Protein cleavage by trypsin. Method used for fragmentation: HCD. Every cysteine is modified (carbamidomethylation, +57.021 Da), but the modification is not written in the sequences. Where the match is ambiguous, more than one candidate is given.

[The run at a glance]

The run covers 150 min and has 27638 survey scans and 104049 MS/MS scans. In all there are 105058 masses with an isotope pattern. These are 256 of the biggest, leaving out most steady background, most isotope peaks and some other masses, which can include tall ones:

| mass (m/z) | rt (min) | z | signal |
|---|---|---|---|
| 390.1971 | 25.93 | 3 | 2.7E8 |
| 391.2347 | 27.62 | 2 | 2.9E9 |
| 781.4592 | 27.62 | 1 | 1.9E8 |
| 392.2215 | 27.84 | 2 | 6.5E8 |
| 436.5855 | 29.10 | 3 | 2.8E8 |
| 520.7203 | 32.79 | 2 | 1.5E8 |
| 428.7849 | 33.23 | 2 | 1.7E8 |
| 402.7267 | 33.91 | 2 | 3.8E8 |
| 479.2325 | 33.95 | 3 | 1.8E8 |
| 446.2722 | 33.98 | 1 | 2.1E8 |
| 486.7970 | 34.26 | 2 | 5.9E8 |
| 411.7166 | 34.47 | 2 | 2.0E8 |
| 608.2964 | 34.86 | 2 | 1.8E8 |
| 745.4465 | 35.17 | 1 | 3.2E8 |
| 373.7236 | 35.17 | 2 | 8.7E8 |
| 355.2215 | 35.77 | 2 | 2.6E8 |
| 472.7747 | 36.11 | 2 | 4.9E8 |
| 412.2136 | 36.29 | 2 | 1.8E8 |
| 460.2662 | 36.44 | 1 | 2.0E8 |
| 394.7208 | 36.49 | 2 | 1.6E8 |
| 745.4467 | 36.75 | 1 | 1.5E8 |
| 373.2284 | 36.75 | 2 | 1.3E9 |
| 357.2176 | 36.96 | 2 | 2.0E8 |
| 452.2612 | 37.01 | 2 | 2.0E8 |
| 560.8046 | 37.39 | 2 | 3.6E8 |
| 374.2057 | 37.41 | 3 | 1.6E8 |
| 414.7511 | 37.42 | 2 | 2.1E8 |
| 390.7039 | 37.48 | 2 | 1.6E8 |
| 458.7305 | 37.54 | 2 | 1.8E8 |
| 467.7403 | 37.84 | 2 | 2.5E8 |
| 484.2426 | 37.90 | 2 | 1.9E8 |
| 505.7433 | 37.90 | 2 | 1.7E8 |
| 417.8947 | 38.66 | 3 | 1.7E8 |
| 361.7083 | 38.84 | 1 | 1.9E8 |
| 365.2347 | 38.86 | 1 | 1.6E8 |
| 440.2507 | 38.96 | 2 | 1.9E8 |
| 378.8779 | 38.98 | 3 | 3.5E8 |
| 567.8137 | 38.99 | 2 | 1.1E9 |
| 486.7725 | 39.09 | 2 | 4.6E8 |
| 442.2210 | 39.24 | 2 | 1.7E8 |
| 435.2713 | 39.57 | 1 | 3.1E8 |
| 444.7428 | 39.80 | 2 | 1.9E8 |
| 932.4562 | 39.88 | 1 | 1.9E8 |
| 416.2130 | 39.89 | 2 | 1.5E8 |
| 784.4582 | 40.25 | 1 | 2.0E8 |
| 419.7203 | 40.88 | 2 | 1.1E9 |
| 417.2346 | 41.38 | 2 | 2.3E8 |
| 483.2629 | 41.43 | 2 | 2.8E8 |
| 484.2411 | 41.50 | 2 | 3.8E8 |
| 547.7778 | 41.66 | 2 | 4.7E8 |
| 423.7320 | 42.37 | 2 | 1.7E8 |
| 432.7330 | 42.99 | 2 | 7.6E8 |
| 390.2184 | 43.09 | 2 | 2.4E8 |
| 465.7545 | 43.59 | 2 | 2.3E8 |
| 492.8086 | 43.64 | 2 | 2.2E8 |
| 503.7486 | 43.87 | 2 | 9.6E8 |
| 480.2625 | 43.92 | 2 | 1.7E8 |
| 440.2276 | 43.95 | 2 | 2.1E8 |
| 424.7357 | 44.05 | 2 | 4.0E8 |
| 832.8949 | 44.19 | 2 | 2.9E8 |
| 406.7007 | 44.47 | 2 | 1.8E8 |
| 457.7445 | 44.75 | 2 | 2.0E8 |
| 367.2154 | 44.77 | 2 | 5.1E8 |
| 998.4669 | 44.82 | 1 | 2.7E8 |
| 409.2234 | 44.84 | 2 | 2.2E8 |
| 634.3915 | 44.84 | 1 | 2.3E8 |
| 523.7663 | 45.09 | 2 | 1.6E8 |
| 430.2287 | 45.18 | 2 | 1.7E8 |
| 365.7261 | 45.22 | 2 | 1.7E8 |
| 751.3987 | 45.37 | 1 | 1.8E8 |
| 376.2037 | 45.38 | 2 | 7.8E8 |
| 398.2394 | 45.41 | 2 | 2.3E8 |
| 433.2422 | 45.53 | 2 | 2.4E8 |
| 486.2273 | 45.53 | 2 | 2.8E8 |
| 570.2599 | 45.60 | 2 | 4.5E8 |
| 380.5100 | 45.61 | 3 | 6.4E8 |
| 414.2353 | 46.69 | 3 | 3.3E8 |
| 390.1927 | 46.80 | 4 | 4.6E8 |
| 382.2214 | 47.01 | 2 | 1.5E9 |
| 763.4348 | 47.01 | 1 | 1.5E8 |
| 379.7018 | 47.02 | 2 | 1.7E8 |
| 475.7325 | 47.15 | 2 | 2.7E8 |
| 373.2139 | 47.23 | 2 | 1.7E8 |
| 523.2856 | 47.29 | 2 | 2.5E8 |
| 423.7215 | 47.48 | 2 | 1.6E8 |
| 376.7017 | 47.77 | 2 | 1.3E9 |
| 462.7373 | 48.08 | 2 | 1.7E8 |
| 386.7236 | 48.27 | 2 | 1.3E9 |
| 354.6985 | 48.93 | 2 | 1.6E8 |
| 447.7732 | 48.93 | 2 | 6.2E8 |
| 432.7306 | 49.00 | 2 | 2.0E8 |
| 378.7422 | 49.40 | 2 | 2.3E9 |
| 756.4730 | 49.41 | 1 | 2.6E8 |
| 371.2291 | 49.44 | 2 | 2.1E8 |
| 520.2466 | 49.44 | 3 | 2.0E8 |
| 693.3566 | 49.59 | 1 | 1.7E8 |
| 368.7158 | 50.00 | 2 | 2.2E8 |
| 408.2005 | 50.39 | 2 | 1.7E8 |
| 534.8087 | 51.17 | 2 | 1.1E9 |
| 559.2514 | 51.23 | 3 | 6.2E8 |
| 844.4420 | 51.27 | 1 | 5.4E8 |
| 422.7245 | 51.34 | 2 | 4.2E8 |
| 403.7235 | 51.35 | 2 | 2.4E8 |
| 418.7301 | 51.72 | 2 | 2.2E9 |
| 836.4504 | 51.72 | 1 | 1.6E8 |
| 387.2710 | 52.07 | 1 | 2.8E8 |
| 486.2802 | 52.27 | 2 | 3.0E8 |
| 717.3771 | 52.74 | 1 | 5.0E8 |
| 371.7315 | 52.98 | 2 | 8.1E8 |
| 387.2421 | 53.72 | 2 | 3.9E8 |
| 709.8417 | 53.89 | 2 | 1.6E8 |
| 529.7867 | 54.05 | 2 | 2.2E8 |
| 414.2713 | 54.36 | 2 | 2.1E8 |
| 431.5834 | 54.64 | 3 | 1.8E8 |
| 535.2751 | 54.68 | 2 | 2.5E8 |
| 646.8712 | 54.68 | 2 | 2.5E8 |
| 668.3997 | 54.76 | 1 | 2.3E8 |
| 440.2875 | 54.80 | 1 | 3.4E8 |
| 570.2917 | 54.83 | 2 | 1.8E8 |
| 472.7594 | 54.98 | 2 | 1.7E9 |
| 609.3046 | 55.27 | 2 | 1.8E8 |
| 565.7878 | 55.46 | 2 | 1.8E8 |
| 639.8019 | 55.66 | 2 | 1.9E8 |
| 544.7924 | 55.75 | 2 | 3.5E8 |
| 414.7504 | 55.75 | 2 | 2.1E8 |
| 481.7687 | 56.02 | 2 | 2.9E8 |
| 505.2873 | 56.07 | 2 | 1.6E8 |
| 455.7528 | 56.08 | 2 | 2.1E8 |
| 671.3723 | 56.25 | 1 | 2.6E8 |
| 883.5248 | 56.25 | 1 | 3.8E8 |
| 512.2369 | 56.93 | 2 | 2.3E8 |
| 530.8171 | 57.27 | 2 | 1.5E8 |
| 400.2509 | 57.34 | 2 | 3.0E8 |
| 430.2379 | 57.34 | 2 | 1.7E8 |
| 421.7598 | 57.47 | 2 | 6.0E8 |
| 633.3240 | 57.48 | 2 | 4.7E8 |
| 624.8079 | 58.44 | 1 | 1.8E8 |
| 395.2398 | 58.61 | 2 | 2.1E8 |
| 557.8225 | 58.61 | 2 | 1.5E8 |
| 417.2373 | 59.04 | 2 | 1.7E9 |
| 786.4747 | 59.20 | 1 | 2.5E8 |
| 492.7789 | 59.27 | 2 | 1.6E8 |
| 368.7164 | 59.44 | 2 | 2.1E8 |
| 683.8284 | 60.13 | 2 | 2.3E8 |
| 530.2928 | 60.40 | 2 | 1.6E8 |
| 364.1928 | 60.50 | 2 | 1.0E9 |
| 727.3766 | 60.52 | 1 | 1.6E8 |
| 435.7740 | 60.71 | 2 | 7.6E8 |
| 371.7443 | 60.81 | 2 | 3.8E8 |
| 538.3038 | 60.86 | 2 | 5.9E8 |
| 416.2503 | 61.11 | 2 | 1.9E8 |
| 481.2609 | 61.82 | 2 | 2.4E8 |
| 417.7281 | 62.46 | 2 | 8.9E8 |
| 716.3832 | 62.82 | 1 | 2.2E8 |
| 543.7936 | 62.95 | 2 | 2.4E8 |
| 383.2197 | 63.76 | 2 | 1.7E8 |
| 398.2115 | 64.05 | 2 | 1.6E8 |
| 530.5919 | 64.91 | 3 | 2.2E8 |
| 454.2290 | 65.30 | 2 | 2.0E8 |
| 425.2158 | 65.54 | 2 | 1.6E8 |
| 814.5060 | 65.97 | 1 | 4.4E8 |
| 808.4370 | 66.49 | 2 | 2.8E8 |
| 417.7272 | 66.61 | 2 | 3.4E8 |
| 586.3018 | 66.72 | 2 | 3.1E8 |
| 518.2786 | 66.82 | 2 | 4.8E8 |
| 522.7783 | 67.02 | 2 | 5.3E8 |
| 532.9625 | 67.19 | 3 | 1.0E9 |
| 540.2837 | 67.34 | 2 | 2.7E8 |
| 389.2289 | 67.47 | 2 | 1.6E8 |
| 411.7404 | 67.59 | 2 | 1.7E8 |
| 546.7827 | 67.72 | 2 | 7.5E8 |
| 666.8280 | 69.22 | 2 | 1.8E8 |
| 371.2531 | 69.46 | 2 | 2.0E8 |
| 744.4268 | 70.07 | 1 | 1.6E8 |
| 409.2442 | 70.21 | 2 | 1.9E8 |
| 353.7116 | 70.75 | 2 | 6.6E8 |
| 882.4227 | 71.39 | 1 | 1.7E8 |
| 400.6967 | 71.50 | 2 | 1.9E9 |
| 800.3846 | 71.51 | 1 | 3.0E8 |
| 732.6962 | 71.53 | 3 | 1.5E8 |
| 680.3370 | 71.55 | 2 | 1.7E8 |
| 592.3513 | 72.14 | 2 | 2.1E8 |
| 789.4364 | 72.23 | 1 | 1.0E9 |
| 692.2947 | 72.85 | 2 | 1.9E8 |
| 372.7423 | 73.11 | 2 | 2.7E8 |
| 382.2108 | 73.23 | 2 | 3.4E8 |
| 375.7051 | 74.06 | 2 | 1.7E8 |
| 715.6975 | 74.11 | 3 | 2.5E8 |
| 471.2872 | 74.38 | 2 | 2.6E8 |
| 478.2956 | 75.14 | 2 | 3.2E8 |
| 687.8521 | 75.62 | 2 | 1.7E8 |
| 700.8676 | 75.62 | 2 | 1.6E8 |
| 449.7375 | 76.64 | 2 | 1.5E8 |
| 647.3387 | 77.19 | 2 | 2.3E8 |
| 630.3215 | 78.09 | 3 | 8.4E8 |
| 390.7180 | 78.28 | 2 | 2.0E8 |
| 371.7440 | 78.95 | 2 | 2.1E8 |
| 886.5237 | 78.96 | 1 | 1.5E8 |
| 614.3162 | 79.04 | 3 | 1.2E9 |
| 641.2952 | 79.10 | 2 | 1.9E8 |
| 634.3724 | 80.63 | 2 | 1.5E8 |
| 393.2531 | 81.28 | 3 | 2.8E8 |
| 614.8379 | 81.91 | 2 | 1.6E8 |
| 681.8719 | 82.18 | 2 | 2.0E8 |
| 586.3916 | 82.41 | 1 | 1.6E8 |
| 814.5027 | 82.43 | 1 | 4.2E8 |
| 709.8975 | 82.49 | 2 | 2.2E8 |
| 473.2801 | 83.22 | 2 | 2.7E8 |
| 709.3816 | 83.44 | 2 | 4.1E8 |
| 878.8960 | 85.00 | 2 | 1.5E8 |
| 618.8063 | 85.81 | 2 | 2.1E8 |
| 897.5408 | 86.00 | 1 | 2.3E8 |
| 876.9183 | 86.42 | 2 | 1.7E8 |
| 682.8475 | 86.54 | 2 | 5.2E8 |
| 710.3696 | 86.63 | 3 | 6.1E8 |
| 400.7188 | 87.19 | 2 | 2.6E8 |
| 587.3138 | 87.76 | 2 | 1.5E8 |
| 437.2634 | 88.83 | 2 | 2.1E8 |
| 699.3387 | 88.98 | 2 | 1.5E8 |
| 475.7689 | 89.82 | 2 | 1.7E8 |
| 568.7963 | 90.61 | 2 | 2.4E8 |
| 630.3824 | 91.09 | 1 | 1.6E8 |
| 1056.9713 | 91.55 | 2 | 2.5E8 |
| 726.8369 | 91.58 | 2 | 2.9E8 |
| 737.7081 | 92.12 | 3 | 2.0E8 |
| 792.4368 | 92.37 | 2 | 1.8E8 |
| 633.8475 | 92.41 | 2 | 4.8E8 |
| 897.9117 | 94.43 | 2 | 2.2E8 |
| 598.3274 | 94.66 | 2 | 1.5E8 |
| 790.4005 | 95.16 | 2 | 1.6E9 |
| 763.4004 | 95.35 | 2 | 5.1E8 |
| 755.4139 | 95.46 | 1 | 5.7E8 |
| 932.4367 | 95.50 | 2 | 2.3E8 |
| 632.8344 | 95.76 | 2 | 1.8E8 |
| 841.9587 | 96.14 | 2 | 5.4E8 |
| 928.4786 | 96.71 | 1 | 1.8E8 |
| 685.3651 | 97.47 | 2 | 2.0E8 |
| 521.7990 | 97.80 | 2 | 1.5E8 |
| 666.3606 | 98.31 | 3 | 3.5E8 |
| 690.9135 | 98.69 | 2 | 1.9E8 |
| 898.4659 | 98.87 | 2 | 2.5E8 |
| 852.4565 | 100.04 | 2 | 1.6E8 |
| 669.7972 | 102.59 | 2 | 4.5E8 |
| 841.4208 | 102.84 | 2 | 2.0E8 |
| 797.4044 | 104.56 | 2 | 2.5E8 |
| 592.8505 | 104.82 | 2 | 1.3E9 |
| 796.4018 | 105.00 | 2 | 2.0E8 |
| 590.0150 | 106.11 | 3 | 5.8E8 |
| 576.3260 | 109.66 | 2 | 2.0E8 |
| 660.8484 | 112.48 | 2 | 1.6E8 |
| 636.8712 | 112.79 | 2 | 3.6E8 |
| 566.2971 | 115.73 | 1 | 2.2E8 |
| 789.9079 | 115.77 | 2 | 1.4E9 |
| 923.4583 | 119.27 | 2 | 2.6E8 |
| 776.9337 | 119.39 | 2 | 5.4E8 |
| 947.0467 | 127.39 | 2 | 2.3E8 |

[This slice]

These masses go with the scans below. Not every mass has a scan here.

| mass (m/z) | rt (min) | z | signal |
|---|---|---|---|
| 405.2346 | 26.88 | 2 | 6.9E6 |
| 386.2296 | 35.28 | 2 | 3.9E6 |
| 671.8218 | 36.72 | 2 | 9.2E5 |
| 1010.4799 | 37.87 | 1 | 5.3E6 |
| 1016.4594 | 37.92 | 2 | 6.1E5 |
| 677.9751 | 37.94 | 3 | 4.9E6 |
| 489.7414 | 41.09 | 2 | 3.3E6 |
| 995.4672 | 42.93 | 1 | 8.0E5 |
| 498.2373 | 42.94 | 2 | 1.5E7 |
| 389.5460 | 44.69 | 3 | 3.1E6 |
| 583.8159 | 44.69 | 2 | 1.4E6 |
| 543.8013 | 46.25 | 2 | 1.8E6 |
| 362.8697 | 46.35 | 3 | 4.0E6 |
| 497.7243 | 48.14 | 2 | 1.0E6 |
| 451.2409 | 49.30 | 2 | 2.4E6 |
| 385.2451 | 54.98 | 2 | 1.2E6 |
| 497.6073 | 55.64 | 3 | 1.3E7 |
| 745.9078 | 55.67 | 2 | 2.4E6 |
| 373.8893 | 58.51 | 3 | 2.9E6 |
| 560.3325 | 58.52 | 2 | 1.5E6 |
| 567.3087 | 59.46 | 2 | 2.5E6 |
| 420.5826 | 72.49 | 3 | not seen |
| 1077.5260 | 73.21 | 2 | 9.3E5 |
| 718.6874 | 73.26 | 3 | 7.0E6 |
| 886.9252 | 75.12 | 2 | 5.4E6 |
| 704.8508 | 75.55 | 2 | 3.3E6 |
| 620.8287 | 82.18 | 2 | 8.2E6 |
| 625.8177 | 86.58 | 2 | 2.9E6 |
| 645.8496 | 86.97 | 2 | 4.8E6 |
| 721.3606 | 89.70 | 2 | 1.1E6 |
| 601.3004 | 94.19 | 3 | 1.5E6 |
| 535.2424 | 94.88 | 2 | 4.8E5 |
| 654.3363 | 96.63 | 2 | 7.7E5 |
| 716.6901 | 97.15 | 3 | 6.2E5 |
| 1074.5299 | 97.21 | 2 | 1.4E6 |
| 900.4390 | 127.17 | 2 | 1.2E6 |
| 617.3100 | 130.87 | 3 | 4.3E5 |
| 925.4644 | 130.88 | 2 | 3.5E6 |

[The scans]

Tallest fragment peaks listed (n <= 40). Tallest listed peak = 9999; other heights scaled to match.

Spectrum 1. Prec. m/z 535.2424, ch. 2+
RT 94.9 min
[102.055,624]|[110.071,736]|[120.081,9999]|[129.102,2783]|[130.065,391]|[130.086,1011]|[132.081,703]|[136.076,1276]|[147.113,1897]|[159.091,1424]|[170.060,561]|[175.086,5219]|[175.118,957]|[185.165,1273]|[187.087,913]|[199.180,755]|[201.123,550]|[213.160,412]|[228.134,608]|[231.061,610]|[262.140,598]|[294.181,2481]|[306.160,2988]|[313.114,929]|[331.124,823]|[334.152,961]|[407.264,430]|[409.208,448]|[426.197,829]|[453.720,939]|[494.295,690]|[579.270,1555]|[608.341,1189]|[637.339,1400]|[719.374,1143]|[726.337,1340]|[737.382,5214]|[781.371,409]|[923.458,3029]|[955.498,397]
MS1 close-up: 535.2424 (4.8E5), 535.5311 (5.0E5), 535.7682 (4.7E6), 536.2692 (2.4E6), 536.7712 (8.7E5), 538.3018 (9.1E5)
Suggested sequence: DDLFFCPR 0.75; or none of these 0.25
Identified fragments:
ion	m/z
Imm-F	120.081
y4	579.270
y5	726.337
y1	175.118
b2	231.061

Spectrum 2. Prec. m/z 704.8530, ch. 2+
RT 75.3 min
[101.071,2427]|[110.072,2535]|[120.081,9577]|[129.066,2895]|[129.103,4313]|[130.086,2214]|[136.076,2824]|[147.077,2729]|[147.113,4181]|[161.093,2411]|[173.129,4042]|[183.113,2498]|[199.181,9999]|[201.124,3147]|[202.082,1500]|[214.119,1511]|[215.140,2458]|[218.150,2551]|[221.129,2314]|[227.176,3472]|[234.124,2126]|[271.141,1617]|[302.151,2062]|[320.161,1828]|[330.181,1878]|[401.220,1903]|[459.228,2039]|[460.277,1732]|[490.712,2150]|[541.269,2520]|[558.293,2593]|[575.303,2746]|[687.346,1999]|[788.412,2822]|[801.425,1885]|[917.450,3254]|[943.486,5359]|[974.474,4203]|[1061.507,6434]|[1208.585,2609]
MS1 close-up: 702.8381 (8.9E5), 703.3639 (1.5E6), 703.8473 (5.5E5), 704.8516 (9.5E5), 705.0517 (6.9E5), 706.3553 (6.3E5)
Suggested sequence: VTFSGENVDIEAK 0.99
Identified fragments:
ion	m/z
Imm-F	120.081
y10	1061.507
y1-H2O	129.103
y9	974.474
y1	147.113
a2	173.129
y8	917.450
b2	201.124
y7	788.412
y5	575.303
y11	1208.585
y2	218.150
b2-H2O	183.113
y1-NH3	130.086
y8(2+)	459.228
b3-H2O	330.181
y4	460.277
NV internal	214.119

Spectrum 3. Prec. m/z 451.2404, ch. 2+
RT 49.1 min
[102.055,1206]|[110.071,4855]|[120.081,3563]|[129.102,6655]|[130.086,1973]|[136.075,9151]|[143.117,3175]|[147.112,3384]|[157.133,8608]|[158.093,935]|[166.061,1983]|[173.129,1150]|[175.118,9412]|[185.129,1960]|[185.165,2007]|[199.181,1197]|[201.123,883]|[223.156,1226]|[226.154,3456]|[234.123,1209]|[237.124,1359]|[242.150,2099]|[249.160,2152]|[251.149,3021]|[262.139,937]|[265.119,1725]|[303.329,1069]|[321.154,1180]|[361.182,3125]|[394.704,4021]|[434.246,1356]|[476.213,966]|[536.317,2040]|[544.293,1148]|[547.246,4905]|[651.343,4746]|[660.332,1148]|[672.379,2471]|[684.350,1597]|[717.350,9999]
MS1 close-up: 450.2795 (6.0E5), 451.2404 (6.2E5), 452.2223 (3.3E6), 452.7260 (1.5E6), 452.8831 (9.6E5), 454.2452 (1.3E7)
Suggested sequence: ALGIADGER 0.99
Identified fragments:
ion	m/z
y7	717.350
y1	175.118
a2	157.133
y5	547.246
y3	361.182
b3	242.150
b2	185.129
y5-H2O(2+)	265.119
Imm-E	102.055
y6	660.332
y4	476.213
y1-NH3	158.093

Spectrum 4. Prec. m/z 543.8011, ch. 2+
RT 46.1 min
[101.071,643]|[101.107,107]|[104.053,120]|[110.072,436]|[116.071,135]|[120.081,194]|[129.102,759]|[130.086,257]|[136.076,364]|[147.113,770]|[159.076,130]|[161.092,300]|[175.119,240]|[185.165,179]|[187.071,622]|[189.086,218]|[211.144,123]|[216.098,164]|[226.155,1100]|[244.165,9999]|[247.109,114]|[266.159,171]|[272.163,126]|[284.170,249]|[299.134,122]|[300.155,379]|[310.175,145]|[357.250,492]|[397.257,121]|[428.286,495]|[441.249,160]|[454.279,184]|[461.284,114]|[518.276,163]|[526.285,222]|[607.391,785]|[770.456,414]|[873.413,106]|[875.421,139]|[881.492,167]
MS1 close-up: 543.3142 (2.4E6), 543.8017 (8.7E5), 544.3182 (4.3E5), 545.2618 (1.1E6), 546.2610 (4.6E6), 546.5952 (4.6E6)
Suggested sequence: TSQYPLLHK 0.99
Identified fragments:
ion	m/z
y5	607.391
y1	147.113
y1-H2O	129.102
Imm-Q	101.071
Imm-H	110.072
y6	770.456
Imm-Y	136.076
a2	161.092
y1-NH3	130.086
y2	284.170
b2	189.086
y2-H2O	266.159
y7-NH3	881.492
y7-NH3(2+)	441.249
b3-H2O	299.134
y3	397.257
PLLH internal	461.284
Imm-K	101.107

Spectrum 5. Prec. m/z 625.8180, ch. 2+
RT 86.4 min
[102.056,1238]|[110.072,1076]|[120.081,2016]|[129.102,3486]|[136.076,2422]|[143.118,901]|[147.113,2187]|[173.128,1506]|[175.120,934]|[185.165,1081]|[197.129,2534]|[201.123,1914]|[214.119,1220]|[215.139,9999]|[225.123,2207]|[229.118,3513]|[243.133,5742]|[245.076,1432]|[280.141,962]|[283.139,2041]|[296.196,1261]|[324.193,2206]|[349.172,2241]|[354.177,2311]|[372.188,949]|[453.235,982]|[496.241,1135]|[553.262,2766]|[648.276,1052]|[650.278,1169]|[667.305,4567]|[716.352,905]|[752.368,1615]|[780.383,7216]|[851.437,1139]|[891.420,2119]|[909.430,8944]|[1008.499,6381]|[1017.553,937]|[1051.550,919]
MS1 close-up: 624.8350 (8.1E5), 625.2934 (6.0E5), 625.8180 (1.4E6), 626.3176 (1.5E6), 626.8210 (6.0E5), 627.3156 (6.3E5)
Suggested sequence: ELVELNGFSDK 0.98
Identified fragments:
ion	m/z
a2	215.139
y8	909.430
y7	780.383
y9	1008.499
b2	243.133
y6	667.305
VE internal	229.118
y1-H2O	129.102
y5	553.262
y3	349.172
b2-H2O	225.123
b3-H2O	324.193
y1	147.113
y8-H2O	891.420
Imm-F	120.081
VE-CO internal	201.123
a1	102.056
y6-NH3	650.278
y4	496.241
b4-H2O	453.235

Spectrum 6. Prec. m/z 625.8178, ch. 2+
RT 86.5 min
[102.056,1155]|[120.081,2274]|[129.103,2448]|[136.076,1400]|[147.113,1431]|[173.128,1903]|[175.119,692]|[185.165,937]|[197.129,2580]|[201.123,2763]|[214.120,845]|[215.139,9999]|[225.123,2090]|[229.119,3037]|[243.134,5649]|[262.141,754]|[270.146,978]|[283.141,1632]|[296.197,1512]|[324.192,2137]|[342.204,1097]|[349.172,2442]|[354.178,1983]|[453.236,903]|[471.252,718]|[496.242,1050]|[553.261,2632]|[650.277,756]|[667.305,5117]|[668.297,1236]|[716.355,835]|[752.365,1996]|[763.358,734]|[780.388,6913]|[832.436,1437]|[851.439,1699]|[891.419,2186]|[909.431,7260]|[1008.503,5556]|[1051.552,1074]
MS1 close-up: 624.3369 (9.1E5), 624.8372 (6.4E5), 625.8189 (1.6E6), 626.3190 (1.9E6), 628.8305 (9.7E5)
The same precursor as scan 5 and at about the same time. The peaks in common include that scan's y1, y3, y4, y5, y6, y7, y8 and y9.
Suggested sequence: ELVELNGFSDK 0.98
Identified fragments:
ion	m/z
a2	215.139
y8	909.431
y7	780.388
b2	243.134
y9	1008.503
y6	667.305
VE internal	229.119
VE-CO internal	201.123
y5	553.261
y1-H2O	129.103
y3	349.172
Imm-F	120.081
y8-H2O	891.419
b3-H2O	324.192
b2-H2O	225.123
y1	147.113
a1	102.056
b3	342.204
y4	496.242
b4-H2O	453.236
y6-NH3	650.277
y2	262.141
y7-NH3	763.358

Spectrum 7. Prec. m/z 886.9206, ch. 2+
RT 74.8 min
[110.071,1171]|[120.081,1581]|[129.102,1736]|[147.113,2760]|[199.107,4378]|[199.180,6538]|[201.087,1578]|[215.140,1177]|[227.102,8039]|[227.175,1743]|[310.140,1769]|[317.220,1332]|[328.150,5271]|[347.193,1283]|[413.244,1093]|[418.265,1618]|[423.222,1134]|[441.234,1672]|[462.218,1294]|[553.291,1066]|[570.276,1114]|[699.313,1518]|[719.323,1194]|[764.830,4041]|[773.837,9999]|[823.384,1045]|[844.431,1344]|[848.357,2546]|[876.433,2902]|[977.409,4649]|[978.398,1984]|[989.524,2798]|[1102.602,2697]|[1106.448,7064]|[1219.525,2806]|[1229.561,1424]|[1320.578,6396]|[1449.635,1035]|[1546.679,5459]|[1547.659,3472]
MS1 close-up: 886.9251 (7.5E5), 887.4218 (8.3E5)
Suggested sequence: IIPETLEEEQEDAEK 0.99
Identified fragments:
ion	m/z
y13(2+)	773.837
PE internal	227.102
y9	1106.448
a2	199.180
y11	1320.578
y13	1546.679
PET internal	328.150
y8	977.409
PE-CO internal	199.107
y13-H2O(2+)	764.830
y10	1219.525
y1	147.113
y7	848.357
PET-H2O internal	310.140
b2	227.175
y1-H2O	129.102
IPET internal	441.234
AE internal	201.087
y4	462.218
y3	347.193
y6	719.323
TL internal	215.140
PETLE internal	570.276
y12	1449.635

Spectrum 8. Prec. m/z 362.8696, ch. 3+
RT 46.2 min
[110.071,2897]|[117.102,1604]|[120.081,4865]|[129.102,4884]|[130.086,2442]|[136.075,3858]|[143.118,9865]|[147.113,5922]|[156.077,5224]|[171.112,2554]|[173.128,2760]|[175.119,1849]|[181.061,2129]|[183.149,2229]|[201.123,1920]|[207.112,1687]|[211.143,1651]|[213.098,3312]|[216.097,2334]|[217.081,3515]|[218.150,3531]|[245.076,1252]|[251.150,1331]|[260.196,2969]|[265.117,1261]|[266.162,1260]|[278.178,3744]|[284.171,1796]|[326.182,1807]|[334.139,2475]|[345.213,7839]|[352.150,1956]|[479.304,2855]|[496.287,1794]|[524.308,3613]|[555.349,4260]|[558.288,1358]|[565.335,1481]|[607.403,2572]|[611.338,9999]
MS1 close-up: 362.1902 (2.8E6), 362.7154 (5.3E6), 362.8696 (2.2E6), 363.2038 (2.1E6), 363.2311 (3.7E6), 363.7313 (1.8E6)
Same neutral mass as scan 4, at another charge and at about the same time. Recurring here: that scan's y1, y2 and y5.
Suggested sequence: TSQYPLLHK 0.90
Identified fragments:
ion	m/z
y1	147.113
y1-H2O	129.102
Imm-Y	136.075
Imm-H	110.071
y5	607.403
y1-NH3	130.086
y2	284.171
y2-H2O	266.162

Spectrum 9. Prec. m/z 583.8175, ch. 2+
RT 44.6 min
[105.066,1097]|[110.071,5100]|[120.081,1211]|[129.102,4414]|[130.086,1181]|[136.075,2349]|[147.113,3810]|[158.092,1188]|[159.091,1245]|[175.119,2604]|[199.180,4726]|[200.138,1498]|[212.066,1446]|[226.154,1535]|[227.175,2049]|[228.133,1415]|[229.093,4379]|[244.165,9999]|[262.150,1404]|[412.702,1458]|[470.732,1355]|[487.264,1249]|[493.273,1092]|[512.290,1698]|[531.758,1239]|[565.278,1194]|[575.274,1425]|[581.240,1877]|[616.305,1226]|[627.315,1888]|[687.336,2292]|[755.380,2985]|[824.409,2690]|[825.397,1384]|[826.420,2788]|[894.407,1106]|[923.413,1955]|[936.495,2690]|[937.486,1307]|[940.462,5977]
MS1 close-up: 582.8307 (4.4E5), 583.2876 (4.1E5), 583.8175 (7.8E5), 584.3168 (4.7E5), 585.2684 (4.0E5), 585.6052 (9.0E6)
Suggested sequence: LLNAQDIHSR 0.99
Identified fragments:
ion	m/z
y8	940.462
Imm-H	110.071
a2	199.180
y6	755.380
y7	826.420
y1	175.119
b2	227.175
y5	627.315
y4	512.290
y2	262.150
y8(2+)	470.732
y1-NH3	158.092

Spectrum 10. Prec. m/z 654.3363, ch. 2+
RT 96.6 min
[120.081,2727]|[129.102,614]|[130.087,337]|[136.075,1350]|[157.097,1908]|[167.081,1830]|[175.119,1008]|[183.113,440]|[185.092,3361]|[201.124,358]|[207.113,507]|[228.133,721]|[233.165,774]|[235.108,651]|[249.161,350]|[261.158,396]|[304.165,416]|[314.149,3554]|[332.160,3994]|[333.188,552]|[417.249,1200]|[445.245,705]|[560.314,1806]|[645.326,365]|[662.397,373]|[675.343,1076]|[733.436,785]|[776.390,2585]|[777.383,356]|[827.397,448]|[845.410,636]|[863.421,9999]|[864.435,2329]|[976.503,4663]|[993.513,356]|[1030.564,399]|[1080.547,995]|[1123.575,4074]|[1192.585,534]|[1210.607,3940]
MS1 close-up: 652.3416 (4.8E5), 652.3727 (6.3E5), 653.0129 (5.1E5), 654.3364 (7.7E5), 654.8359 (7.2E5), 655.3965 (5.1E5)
Suggested sequence: PSFLSTDNIGTR 0.99
Identified fragments:
ion	m/z
y8	863.421
y9	976.503
y10	1123.575
b3	332.160
y11	1210.607
b3-H2O	314.149
b2	185.092
Imm-F	120.081
y7	776.390
a2	157.097
b2-H2O	167.081
y5	560.314
a4	417.249
y6	675.343
y1	175.119
FL-CO internal	233.165
NI internal	228.133
b4	445.245
SF internal	235.108
y8-H2O	845.410
y3	333.188
y11-H2O	1192.585
SF-CO internal	207.113
LS-H2O internal	183.113
a3	304.165
FL internal	261.158
precursor-H2O(2+)	645.326
LS internal	201.124

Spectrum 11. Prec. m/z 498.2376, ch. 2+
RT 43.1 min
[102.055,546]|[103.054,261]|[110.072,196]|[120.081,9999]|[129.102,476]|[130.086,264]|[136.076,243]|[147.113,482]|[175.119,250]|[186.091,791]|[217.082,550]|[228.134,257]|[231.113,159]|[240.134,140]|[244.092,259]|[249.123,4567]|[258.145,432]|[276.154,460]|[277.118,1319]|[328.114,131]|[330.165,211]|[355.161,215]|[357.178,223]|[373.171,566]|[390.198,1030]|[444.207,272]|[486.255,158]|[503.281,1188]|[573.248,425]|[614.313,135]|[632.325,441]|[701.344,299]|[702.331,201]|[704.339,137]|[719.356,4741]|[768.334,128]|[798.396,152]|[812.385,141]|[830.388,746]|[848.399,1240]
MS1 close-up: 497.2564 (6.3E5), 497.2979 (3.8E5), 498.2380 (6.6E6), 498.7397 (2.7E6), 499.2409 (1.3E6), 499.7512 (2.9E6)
Suggested sequence: FESELNEK 0.99
Identified fragments:
ion	m/z
Imm-F	120.081
y6	719.356
a2	249.123
b2	277.118
y7	848.399
y4	503.281
y3	390.198
y7-H2O	830.388
y3-NH3	373.171
ES internal	217.082
Imm-E	102.055
y1	147.113
y1-H2O	129.102
y2	276.154
y5	632.325
y2-H2O	258.145
y6-H2O	701.344
SELN internal	444.207
y1-NH3	130.086
NE internal	244.092
LN internal	228.134
ELN internal	357.178
SEL internal	330.165
y6-NH3	702.331
y4-NH3	486.255
y5-H2O	614.313

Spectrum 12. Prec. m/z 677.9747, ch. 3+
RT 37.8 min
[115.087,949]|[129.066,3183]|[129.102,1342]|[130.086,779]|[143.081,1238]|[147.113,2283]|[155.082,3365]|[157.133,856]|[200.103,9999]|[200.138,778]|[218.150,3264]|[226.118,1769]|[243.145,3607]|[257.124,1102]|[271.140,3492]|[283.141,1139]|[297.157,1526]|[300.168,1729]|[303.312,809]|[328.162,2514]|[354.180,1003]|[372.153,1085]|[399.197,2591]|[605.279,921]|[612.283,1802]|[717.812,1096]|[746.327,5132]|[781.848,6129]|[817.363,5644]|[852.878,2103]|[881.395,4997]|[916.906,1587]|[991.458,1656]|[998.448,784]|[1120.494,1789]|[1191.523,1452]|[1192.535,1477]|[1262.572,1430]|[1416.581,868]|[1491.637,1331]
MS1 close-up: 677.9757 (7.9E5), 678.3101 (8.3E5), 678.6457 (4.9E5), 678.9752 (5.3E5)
Suggested sequence: AGAAGAAAGGDAAEEEKEEEAK 0.99
Identified fragments:
ion	m/z
b3	200.103
y15(2+)	781.848
y16(2+)	817.363
y14(2+)	746.327
y18(2+)	881.395
a4	243.145
b4	271.140
y2	218.150
b2	129.066
b6	399.197
b5	328.162
y1	147.113
y17(2+)	852.878
y9	1120.494
a5	300.168
y8	991.458
y19(2+)	916.906
y10 iso1	1192.535
y10	1191.523
y11	1262.572
y1-H2O	129.102
y14	1491.637
AA internal	143.081
GAAG internal	257.124
y13(2+)	717.812
AA-CO internal	115.087
y5	605.279
y1-NH3	130.086
y2-H2O	200.138

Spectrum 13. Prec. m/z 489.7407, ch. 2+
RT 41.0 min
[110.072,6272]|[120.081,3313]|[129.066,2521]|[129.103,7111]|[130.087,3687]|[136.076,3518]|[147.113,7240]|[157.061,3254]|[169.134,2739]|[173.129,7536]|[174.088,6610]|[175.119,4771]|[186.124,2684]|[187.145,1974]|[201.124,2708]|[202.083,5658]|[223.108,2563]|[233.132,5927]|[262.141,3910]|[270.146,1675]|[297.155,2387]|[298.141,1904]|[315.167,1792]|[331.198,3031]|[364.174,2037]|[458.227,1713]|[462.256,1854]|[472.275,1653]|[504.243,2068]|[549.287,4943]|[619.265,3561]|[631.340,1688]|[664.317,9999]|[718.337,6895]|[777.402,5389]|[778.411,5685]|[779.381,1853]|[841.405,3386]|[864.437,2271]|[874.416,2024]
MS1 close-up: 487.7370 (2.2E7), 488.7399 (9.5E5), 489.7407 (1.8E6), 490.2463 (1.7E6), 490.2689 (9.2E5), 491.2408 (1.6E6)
Suggested sequence: NSLDSSIDK 0.99
Identified fragments:
ion	m/z
y6	664.317
y1	147.113
y1-H2O	129.103
a2	174.088
b2	202.083
y7	777.402
y5	549.287
y2	262.141
y1-NH3	130.087
b3-H2O	297.155
y8	864.437
b3-NH3	298.141
y4	462.256
b3	315.167

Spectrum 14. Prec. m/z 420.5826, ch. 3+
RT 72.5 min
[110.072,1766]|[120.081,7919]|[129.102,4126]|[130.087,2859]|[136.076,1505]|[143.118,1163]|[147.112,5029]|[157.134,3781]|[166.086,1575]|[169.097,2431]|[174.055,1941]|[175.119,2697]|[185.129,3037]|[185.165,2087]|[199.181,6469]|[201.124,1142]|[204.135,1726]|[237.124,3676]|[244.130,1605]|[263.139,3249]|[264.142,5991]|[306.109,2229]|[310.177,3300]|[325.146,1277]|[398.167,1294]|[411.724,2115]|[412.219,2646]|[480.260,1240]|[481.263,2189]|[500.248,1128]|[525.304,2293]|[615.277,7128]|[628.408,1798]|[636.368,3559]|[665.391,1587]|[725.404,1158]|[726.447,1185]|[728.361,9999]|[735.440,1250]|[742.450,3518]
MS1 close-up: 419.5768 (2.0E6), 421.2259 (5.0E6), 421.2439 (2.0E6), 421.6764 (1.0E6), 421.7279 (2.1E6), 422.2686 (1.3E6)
Suggested sequence: KDPAIVFQTLK 0.99
Identified fragments:
ion	m/z
Imm-F	120.081
y1	147.112
y1-H2O	129.102
y5	636.368
y5-NH3(2+)	310.177
y1-NH3	130.087
b4	412.219
b5	525.304
b2	244.130
y6	735.440

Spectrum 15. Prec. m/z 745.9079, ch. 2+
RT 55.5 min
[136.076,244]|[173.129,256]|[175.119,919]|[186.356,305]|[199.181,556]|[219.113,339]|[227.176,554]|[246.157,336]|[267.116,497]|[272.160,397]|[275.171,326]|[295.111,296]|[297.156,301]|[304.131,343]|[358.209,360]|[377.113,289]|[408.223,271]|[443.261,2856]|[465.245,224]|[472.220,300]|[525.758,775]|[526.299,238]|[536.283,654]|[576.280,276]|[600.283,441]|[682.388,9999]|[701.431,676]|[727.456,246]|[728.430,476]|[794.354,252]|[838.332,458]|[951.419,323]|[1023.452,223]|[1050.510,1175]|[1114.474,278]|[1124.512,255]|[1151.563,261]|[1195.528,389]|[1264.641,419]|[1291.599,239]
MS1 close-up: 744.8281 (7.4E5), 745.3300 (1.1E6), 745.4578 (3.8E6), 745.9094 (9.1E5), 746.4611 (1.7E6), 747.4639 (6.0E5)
Suggested sequence: IILTPNNHGELNR 0.90
Identified fragments:
ion	m/z
y9	1050.510
y1	175.119
y9(2+)	525.758
b10-H2O(2+)	536.283
a2	199.181
b2	227.176
y11	1264.641
y10(2+)	576.280
y10	1151.563

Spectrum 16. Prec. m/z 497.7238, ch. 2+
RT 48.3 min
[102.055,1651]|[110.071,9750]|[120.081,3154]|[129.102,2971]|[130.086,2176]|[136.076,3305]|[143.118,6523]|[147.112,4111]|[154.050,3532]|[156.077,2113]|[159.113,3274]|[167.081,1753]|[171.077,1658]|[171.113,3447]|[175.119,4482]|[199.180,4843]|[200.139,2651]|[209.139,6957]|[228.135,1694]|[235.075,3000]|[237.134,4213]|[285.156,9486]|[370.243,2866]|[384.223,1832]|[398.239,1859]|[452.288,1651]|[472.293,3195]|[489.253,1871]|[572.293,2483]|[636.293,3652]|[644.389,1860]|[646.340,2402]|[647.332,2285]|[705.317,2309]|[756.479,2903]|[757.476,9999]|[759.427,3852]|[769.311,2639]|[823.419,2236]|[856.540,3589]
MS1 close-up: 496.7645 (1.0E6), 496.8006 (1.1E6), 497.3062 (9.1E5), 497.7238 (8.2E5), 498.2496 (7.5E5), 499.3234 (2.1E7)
Suggested sequence: DGSVM(ox)QWR 0.90
Identified fragments:
ion	m/z
y1	175.119
y4	636.293
y4-CH4SO	572.293
y3	489.253

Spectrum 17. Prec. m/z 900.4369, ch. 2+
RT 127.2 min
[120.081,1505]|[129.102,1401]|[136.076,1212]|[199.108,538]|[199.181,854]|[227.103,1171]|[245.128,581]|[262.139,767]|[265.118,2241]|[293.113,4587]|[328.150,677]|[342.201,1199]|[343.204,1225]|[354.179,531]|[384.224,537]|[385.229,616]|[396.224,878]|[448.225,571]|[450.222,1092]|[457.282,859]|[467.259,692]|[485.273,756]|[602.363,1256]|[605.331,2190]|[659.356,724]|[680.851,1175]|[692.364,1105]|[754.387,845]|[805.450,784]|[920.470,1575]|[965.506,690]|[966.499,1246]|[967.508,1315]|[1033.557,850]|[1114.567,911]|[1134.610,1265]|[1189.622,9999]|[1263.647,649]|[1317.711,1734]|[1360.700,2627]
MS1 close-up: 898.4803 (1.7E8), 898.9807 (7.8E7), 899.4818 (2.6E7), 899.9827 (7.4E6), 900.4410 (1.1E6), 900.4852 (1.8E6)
Suggested sequence: YEFPETIDLSPFVDK 0.99
Identified fragments:
ion	m/z
b2	293.113
y12	1360.700
a2	265.118
y5	605.331
y8	920.470
Imm-F	120.081
y1-H2O	129.102
y10	1134.610
Imm-Y	136.076
IDL internal	342.201
y12(2+)	680.851
PE internal	227.103
y6	692.364
y9	1033.557
y13(2+)	754.387
y7	805.450
y2	262.139
PET internal	328.150
y11	1263.647
FP internal	245.128
PE-CO internal	199.108

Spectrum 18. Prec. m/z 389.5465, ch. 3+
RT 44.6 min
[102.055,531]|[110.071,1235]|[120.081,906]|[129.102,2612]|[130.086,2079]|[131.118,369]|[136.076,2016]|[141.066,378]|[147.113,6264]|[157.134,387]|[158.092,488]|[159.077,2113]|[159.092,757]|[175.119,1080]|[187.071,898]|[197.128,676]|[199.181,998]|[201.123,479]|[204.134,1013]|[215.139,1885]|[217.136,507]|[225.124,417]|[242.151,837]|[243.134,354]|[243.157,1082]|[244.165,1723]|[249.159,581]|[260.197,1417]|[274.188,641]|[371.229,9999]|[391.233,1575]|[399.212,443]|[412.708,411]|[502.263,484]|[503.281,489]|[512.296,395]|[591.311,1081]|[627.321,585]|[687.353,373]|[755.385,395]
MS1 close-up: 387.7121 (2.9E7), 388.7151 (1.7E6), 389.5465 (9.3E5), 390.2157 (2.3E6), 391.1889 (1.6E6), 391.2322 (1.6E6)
Same neutral mass as scan 9, in a different charge state and at about the same time. Recurring here: that scan's y1, y4, y5 and y6.
Suggested sequence: LLNAQDIHSR 0.90
Identified fragments:
ion	m/z
Imm-H	110.071
y1	175.119
a2	199.181
y5	627.321
y1-NH3	158.092
y3	399.212
y6	755.385
y4	512.296

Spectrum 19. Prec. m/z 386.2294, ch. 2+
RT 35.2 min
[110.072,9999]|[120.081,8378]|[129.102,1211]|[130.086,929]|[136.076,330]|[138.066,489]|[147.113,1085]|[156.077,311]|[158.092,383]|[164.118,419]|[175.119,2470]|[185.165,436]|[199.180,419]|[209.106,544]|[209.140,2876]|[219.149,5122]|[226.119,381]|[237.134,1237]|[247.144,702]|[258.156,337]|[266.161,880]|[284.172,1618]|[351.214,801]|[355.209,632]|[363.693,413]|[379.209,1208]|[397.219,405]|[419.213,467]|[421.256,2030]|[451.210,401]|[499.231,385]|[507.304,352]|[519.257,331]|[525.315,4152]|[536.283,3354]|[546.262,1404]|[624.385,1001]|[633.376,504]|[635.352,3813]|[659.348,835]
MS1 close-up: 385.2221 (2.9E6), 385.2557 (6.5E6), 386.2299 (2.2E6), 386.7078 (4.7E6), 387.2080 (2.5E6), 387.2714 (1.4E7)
Suggested sequence: FVGLAHK 0.99
Identified fragments:
ion	m/z
Imm-H	110.072
Imm-F	120.081
a2	219.149
y5	525.315
y2	284.172
y1-H2O	129.102
GLAH internal	379.209
y1	147.113
y6	624.385
y1-NH3	130.086
y2-H2O	266.161
b2	247.144
y3	355.209

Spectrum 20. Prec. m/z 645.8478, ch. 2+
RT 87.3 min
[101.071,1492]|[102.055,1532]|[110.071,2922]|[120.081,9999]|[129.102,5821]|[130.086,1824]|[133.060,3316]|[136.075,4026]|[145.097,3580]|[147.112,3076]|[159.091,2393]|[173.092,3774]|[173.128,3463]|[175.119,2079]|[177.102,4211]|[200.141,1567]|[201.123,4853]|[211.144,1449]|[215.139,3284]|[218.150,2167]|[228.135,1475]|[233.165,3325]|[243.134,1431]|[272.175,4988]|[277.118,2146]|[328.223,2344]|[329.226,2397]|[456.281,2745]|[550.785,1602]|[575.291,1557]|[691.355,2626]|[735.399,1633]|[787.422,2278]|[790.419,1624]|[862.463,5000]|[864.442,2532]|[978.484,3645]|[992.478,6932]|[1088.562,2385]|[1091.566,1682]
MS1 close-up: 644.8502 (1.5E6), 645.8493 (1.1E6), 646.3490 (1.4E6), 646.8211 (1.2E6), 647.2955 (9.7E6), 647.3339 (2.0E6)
Suggested sequence: TAEEYLKPIIN 0.40; or none of these 0.60
Identified fragments:
ion	m/z
Imm-Y	136.075
b2	173.092
a2	145.097
y1	133.060
y4	456.281
Imm-E	102.055
y2-H2O	228.135

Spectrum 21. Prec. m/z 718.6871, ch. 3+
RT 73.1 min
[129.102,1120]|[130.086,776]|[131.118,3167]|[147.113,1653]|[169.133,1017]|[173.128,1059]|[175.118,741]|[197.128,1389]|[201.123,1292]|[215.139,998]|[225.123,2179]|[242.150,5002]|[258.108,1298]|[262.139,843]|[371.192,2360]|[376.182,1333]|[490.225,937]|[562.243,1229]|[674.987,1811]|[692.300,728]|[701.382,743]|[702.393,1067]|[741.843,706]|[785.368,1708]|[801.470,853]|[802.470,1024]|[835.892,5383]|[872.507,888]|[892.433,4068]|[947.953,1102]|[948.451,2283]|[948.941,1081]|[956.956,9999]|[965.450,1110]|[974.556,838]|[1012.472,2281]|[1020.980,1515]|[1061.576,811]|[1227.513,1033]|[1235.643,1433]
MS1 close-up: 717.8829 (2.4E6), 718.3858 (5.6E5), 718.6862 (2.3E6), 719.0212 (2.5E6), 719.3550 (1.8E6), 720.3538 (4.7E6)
Suggested sequence: IQEITSVRPYSGNFGENDK 0.99
Identified fragments:
ion	m/z
y17(2+)	956.956
y15(2+)	835.892
b2	242.150
y16(2+)	892.433
b3	371.192
y17-H2O(2+) iso1	948.451
y18-NH3(2+)	1012.472
b2-NH3	225.123
y14(2+)	785.368
y1	147.113
y18(2+)	1020.980
IT-H2O internal	197.128
y3	376.182
QE internal	258.108
y5	562.243
y1-H2O	129.102
y17-H2O(2+)	947.953
IT internal	215.139
y2	262.139
y1-NH3	130.086

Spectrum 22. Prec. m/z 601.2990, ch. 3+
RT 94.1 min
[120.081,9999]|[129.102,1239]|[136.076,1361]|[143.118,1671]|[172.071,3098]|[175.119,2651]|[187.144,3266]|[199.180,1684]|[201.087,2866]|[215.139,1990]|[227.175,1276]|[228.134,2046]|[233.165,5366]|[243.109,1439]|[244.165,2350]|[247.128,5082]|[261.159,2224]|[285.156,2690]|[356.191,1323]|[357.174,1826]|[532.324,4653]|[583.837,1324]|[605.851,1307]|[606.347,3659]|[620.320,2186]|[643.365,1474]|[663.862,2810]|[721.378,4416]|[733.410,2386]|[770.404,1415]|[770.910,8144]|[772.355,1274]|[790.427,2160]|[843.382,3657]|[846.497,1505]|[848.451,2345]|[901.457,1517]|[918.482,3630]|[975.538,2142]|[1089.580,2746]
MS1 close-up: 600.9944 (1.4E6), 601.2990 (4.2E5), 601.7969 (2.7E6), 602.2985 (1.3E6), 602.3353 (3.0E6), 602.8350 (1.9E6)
Suggested sequence: GIEHIFSNENEPLFR 0.60; or none of these 0.40
Identified fragments:
ion	m/z
Imm-F	120.081
y4	532.324
y1	175.119
a2	143.118
y5-H2O	643.365

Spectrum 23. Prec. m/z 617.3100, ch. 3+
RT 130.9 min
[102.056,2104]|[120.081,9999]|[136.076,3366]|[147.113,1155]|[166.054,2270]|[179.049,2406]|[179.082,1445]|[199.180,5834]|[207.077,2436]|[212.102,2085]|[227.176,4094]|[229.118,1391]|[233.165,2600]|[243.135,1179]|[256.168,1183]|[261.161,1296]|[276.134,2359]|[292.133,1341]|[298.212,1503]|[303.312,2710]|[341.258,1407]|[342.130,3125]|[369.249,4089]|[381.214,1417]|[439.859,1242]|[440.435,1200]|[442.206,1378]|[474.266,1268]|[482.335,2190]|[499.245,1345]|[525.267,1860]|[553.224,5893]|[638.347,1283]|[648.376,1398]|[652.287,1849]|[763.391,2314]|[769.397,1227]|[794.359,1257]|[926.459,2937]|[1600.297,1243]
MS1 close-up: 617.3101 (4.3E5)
Suggested sequence: FIFFSNPAYDGPLFSK 0.90
Identified fragments:
ion	m/z
Imm-F	120.081
Imm-Y	136.076
y8	926.459
a2	233.165
y7	763.391
y3	381.214
y6	648.376
y9(2+)	499.245
b2	261.161
y1	147.113

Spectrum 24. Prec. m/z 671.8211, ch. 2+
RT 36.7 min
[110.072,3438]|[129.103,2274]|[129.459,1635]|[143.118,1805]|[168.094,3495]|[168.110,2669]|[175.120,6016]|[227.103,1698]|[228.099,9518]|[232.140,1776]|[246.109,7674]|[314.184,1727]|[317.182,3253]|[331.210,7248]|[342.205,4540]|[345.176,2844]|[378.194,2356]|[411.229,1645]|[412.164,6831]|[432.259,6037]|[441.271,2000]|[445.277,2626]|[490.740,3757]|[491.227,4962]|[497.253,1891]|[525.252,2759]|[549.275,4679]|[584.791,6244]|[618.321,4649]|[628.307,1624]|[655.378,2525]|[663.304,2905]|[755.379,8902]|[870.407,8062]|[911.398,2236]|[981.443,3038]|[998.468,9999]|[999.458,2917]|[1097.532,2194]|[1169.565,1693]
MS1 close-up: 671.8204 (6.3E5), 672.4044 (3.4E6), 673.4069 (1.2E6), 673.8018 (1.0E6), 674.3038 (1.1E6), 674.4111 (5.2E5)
Suggested sequence: SSAVQDHADSLGR 0.99
Identified fragments:
ion	m/z
y9	998.468
b3-H2O	228.099
y7	755.379
y8	870.407
b3	246.109
y11(2+)	584.791
y4	432.259
y1	175.120
y9-NH3(2+)	491.227
y10(2+)	549.275
y6	618.321
y9-H2O(2+)	490.740
Imm-H	110.072
a4	317.182
y9-NH3	981.443
precursor-NH3(2+)	663.304
b4	345.176
y7(2+)	378.194
b9	911.398
y10	1097.532
y2	232.140
y12(2+)	628.307

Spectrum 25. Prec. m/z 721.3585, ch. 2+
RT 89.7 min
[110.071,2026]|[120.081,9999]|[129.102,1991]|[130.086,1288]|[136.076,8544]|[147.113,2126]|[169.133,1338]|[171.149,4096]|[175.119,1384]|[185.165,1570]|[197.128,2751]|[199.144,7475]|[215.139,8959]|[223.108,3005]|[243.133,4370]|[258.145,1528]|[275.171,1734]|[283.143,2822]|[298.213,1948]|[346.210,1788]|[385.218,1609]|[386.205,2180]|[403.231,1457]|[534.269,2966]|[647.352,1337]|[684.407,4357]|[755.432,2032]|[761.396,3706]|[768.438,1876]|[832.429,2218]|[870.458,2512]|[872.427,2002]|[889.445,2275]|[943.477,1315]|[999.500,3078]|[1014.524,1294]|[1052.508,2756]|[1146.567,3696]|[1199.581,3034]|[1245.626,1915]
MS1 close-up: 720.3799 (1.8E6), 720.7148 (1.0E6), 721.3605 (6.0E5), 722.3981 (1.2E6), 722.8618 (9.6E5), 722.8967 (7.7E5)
Suggested sequence: EIFYQNLMQQK 0.99
Identified fragments:
ion	m/z
Imm-F	120.081
a2	215.139
Imm-Y	136.076
b2	243.133
y6	761.396
y9	1199.581
y4	534.269
y8	1052.508
y7	889.445
y3-NH3	386.205
y1	147.113
y7-NH3	872.427
y1-H2O	129.102
y2	275.171
y3-H2O	385.218
y2-NH3	258.145
y3	403.231
y5	647.352
y1-NH3	130.086

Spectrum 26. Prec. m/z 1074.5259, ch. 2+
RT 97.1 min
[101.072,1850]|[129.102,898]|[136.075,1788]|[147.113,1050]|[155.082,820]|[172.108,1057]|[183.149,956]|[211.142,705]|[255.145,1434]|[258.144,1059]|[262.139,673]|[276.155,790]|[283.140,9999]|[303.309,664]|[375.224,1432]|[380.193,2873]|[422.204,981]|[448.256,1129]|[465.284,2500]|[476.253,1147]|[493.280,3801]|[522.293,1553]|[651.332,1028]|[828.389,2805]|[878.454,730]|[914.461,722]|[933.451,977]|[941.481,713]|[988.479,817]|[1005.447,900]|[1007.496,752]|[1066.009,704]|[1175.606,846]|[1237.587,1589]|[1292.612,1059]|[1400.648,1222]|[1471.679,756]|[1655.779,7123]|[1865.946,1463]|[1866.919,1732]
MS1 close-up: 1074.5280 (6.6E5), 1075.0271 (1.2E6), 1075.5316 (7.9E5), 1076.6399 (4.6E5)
Suggested sequence: PGQPLPSAYTEENIEFVEK 0.99
Identified fragments:
ion	m/z
b3	283.140
y14	1655.779
b5	493.280
b4	380.193
y14(2+)	828.389
a5	465.284
Imm-Q	101.072
Imm-Y	136.075
y10	1237.587
y4	522.293
y16	1865.946
a3	255.145
y3	375.224
y11	1400.648
b5-NH3	476.253
y2-H2O	258.144
y1	147.113
y5	651.332
y16(2+)	933.451
PL-CO internal	183.149
y1-H2O	129.102
b2	155.082
y17-H2O(2+)	988.479
y2	276.155
y12	1471.679
y8	1007.496
y7	878.454
PL internal	211.142
precursor-NH3(2+)	1066.009

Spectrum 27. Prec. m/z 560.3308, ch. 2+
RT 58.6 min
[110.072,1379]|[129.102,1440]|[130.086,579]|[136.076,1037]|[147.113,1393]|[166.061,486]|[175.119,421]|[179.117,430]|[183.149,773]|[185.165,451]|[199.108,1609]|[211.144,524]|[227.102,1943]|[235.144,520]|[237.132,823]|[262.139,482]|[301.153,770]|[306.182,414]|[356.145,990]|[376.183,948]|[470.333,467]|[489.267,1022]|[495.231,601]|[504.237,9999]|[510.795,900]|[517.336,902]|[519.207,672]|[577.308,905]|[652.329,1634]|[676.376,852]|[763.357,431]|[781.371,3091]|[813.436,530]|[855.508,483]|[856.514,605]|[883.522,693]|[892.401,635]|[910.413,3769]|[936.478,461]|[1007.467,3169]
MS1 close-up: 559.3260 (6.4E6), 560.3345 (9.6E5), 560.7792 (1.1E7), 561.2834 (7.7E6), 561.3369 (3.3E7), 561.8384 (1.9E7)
Suggested sequence: VHGDQLPLIK 0.90
Identified fragments:
ion	m/z
y1-H2O	129.102
y1	147.113
Imm-H	110.072
y9(2+)	510.795
b2	237.132
y8	883.522
y1-NH3	130.086
y4	470.333
Apparently also in the isolation window: IPEEYLNDK, charge 2, m/z 560.78; its peaks: b2 211.144, y2 262.139, y3 376.183, y4 489.267, y5 652.329, y6 781.371, y7 910.413, y8 1007.467

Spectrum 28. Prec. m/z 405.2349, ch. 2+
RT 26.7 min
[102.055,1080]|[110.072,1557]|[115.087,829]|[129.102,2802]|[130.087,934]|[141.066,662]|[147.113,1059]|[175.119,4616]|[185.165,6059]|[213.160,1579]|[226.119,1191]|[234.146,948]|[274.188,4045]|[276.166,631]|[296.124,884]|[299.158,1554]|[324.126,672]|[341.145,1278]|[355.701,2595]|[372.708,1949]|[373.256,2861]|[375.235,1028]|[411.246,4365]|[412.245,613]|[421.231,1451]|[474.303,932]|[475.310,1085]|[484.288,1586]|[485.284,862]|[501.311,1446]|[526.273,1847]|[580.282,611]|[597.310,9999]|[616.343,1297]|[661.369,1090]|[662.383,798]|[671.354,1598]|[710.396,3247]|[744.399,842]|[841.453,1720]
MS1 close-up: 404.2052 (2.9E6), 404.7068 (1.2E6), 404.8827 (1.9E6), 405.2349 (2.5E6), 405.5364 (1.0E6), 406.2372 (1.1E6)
Suggested sequence: VLADHVR 0.70; or VIADHVR 0.25
Mass alone cannot separate the I and L versions.
Identified fragments, taking the likeliest candidate:
ion	m/z
y5	597.310
a2	185.165
y1	175.119
y3	411.246
y2	274.188
y6	710.396
y6(2+)	355.701
y4	526.273
b2	213.160
Imm-H	110.072
y5(2+)	299.158
y5-NH3	580.282

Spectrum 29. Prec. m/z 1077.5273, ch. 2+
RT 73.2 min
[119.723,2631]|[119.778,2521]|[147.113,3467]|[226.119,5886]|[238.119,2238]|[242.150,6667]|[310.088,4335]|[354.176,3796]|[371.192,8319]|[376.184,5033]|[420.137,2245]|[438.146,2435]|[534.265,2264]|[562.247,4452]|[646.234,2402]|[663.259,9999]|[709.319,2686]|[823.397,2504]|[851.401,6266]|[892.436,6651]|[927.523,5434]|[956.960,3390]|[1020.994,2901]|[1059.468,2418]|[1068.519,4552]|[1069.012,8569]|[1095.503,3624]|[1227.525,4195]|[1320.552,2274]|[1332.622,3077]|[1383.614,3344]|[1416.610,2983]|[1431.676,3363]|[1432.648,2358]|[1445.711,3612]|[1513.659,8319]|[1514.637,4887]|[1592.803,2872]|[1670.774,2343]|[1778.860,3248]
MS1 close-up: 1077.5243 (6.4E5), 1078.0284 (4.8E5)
The same neutral mass as scan 21, at another charge and at about the same time. Recurring here: scan 21's b2, b3, y1, y3, y5, y16(2+), y17(2+) and y18(2+).
Suggested sequence: IQEITSVRPYSGNFGENDK 0.99
Identified fragments:
ion	m/z
precursor-NH3(2+)	1069.012
b3	371.192
b2	242.150
y16(2+)	892.436
b8	927.523
y3	376.184
precursor-H2O(2+)	1068.519
y5	562.247
y11	1227.525
y1	147.113
y17(2+)	956.960
y12	1383.614
b16	1778.860
y18(2+)	1020.994
b14	1592.803
y6	709.319
y15	1670.774

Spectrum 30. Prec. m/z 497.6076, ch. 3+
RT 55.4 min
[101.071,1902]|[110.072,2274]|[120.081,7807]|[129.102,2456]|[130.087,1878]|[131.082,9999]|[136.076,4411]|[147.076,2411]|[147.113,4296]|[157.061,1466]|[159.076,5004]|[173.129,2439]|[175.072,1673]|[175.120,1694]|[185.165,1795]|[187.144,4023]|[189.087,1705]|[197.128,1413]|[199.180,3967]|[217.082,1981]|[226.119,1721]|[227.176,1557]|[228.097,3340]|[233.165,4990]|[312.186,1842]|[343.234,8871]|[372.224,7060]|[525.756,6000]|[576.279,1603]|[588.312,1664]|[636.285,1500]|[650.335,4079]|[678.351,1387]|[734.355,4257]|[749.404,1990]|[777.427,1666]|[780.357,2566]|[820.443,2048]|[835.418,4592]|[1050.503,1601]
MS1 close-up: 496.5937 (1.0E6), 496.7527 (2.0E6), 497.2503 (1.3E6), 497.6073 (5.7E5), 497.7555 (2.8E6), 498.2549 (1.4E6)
The same neutral mass as scan 15, at another charge and at about the same time. Recurring here: that scan's b2, y1, y9, y9(2+) and y10(2+).
Suggested sequence: IILTPNNHGELNR 0.90
Identified fragments:
ion	m/z
y9(2+)	525.756
b12-NH3(2+)	650.335
a2	199.180
Imm-H	110.072
y1	175.120
y5	588.312
y10(2+)	576.279
y9	1050.503
b2	227.176

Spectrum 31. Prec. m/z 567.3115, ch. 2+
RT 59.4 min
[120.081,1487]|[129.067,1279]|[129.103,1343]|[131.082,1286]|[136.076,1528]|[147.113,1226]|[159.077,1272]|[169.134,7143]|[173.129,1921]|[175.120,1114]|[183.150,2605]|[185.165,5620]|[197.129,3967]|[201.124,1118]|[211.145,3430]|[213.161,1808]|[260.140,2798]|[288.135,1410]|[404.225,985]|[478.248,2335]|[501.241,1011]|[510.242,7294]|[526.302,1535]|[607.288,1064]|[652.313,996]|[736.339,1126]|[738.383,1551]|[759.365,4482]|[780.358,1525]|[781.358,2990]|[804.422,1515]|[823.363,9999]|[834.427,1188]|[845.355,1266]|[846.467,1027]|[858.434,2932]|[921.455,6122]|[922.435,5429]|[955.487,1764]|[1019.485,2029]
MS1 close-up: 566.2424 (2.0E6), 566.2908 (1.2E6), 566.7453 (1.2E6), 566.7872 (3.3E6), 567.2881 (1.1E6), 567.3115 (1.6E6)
Suggested sequence: VLSGSDDLTVK 0.55; or none of these 0.45
Identified fragments:
ion	m/z
y9	921.455
a2	185.165
b2	213.161
y1-H2O	129.103
y1	147.113
y8	834.427

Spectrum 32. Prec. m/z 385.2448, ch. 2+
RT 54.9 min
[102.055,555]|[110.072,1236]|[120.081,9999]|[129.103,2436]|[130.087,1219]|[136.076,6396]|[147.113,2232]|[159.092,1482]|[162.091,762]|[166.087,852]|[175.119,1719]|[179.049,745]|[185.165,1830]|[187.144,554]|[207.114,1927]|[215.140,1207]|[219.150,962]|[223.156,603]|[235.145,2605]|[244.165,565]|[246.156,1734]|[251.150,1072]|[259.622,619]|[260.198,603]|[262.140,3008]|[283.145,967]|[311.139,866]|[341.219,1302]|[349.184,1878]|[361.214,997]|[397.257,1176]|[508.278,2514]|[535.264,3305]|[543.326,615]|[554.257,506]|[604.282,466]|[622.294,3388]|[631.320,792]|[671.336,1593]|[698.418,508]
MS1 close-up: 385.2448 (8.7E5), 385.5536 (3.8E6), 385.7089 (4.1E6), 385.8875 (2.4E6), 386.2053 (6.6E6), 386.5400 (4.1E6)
Suggested sequence: LTITPPK 0.90
Identified fragments:
ion	m/z
y1-H2O	129.103
y1	147.113
y3	341.219
y1-NH3	130.087
b2	215.140
y2	244.165
a2	187.144

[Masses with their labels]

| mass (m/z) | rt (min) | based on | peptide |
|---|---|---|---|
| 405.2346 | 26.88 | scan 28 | VLADHVR (I or L uncertain) |
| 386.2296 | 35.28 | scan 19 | FVGLAHK |
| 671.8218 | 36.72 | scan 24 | SSAVQDHADSLGR |
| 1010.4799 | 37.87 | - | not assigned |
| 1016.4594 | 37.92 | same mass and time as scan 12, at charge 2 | AGAAGAAAGGDAAEEEKEEEAK |
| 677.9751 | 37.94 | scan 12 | AGAAGAAAGGDAAEEEKEEEAK |
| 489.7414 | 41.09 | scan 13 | NSLDSSIDK |
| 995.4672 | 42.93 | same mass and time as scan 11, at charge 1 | FESELNEK |
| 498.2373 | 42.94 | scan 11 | FESELNEK |
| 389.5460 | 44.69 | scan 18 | LLNAQDIHSR |
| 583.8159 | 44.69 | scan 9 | LLNAQDIHSR |
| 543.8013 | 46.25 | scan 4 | TSQYPLLHK |
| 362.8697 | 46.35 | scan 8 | TSQYPLLHK |
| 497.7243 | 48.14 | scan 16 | DGSVM(ox)QWR |
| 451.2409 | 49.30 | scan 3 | ALGIADGER |
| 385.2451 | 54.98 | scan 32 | LTITPPK |
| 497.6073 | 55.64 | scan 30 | IILTPNNHGELNR |
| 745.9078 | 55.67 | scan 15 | IILTPNNHGELNR |
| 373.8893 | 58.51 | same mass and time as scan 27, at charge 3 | VHGDQLPLIK |
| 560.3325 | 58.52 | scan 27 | VHGDQLPLIK |
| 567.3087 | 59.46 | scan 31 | VLSGSDDLTVK (uncertain) |
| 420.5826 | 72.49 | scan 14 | KDPAIVFQTLK |
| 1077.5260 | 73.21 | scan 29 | IQEITSVRPYSGNFGENDK |
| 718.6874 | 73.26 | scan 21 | IQEITSVRPYSGNFGENDK |
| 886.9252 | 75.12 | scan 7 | IIPETLEEEQEDAEK |
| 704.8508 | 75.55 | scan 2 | VTFSGENVDIEAK |
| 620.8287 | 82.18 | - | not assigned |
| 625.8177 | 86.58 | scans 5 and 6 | ELVELNGFSDK |
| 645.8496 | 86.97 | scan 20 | TAEEYLKPIIN (only a guess) |
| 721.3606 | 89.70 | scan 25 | EIFYQNLMQQK |
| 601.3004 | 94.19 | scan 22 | GIEHIFSNENEPLFR (uncertain) |
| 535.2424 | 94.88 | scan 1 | DDLFFCPR (uncertain) |
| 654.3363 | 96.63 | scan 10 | PSFLSTDNIGTR |
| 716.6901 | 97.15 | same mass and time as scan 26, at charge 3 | PGQPLPSAYTEENIEFVEK |
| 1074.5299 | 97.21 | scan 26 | PGQPLPSAYTEENIEFVEK |
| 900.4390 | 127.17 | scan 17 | YEFPETIDLSPFVDK |
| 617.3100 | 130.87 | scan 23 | FIFFSNPAYDGPLFSK |
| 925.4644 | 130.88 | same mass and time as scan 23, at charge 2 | FIFFSNPAYDGPLFSK |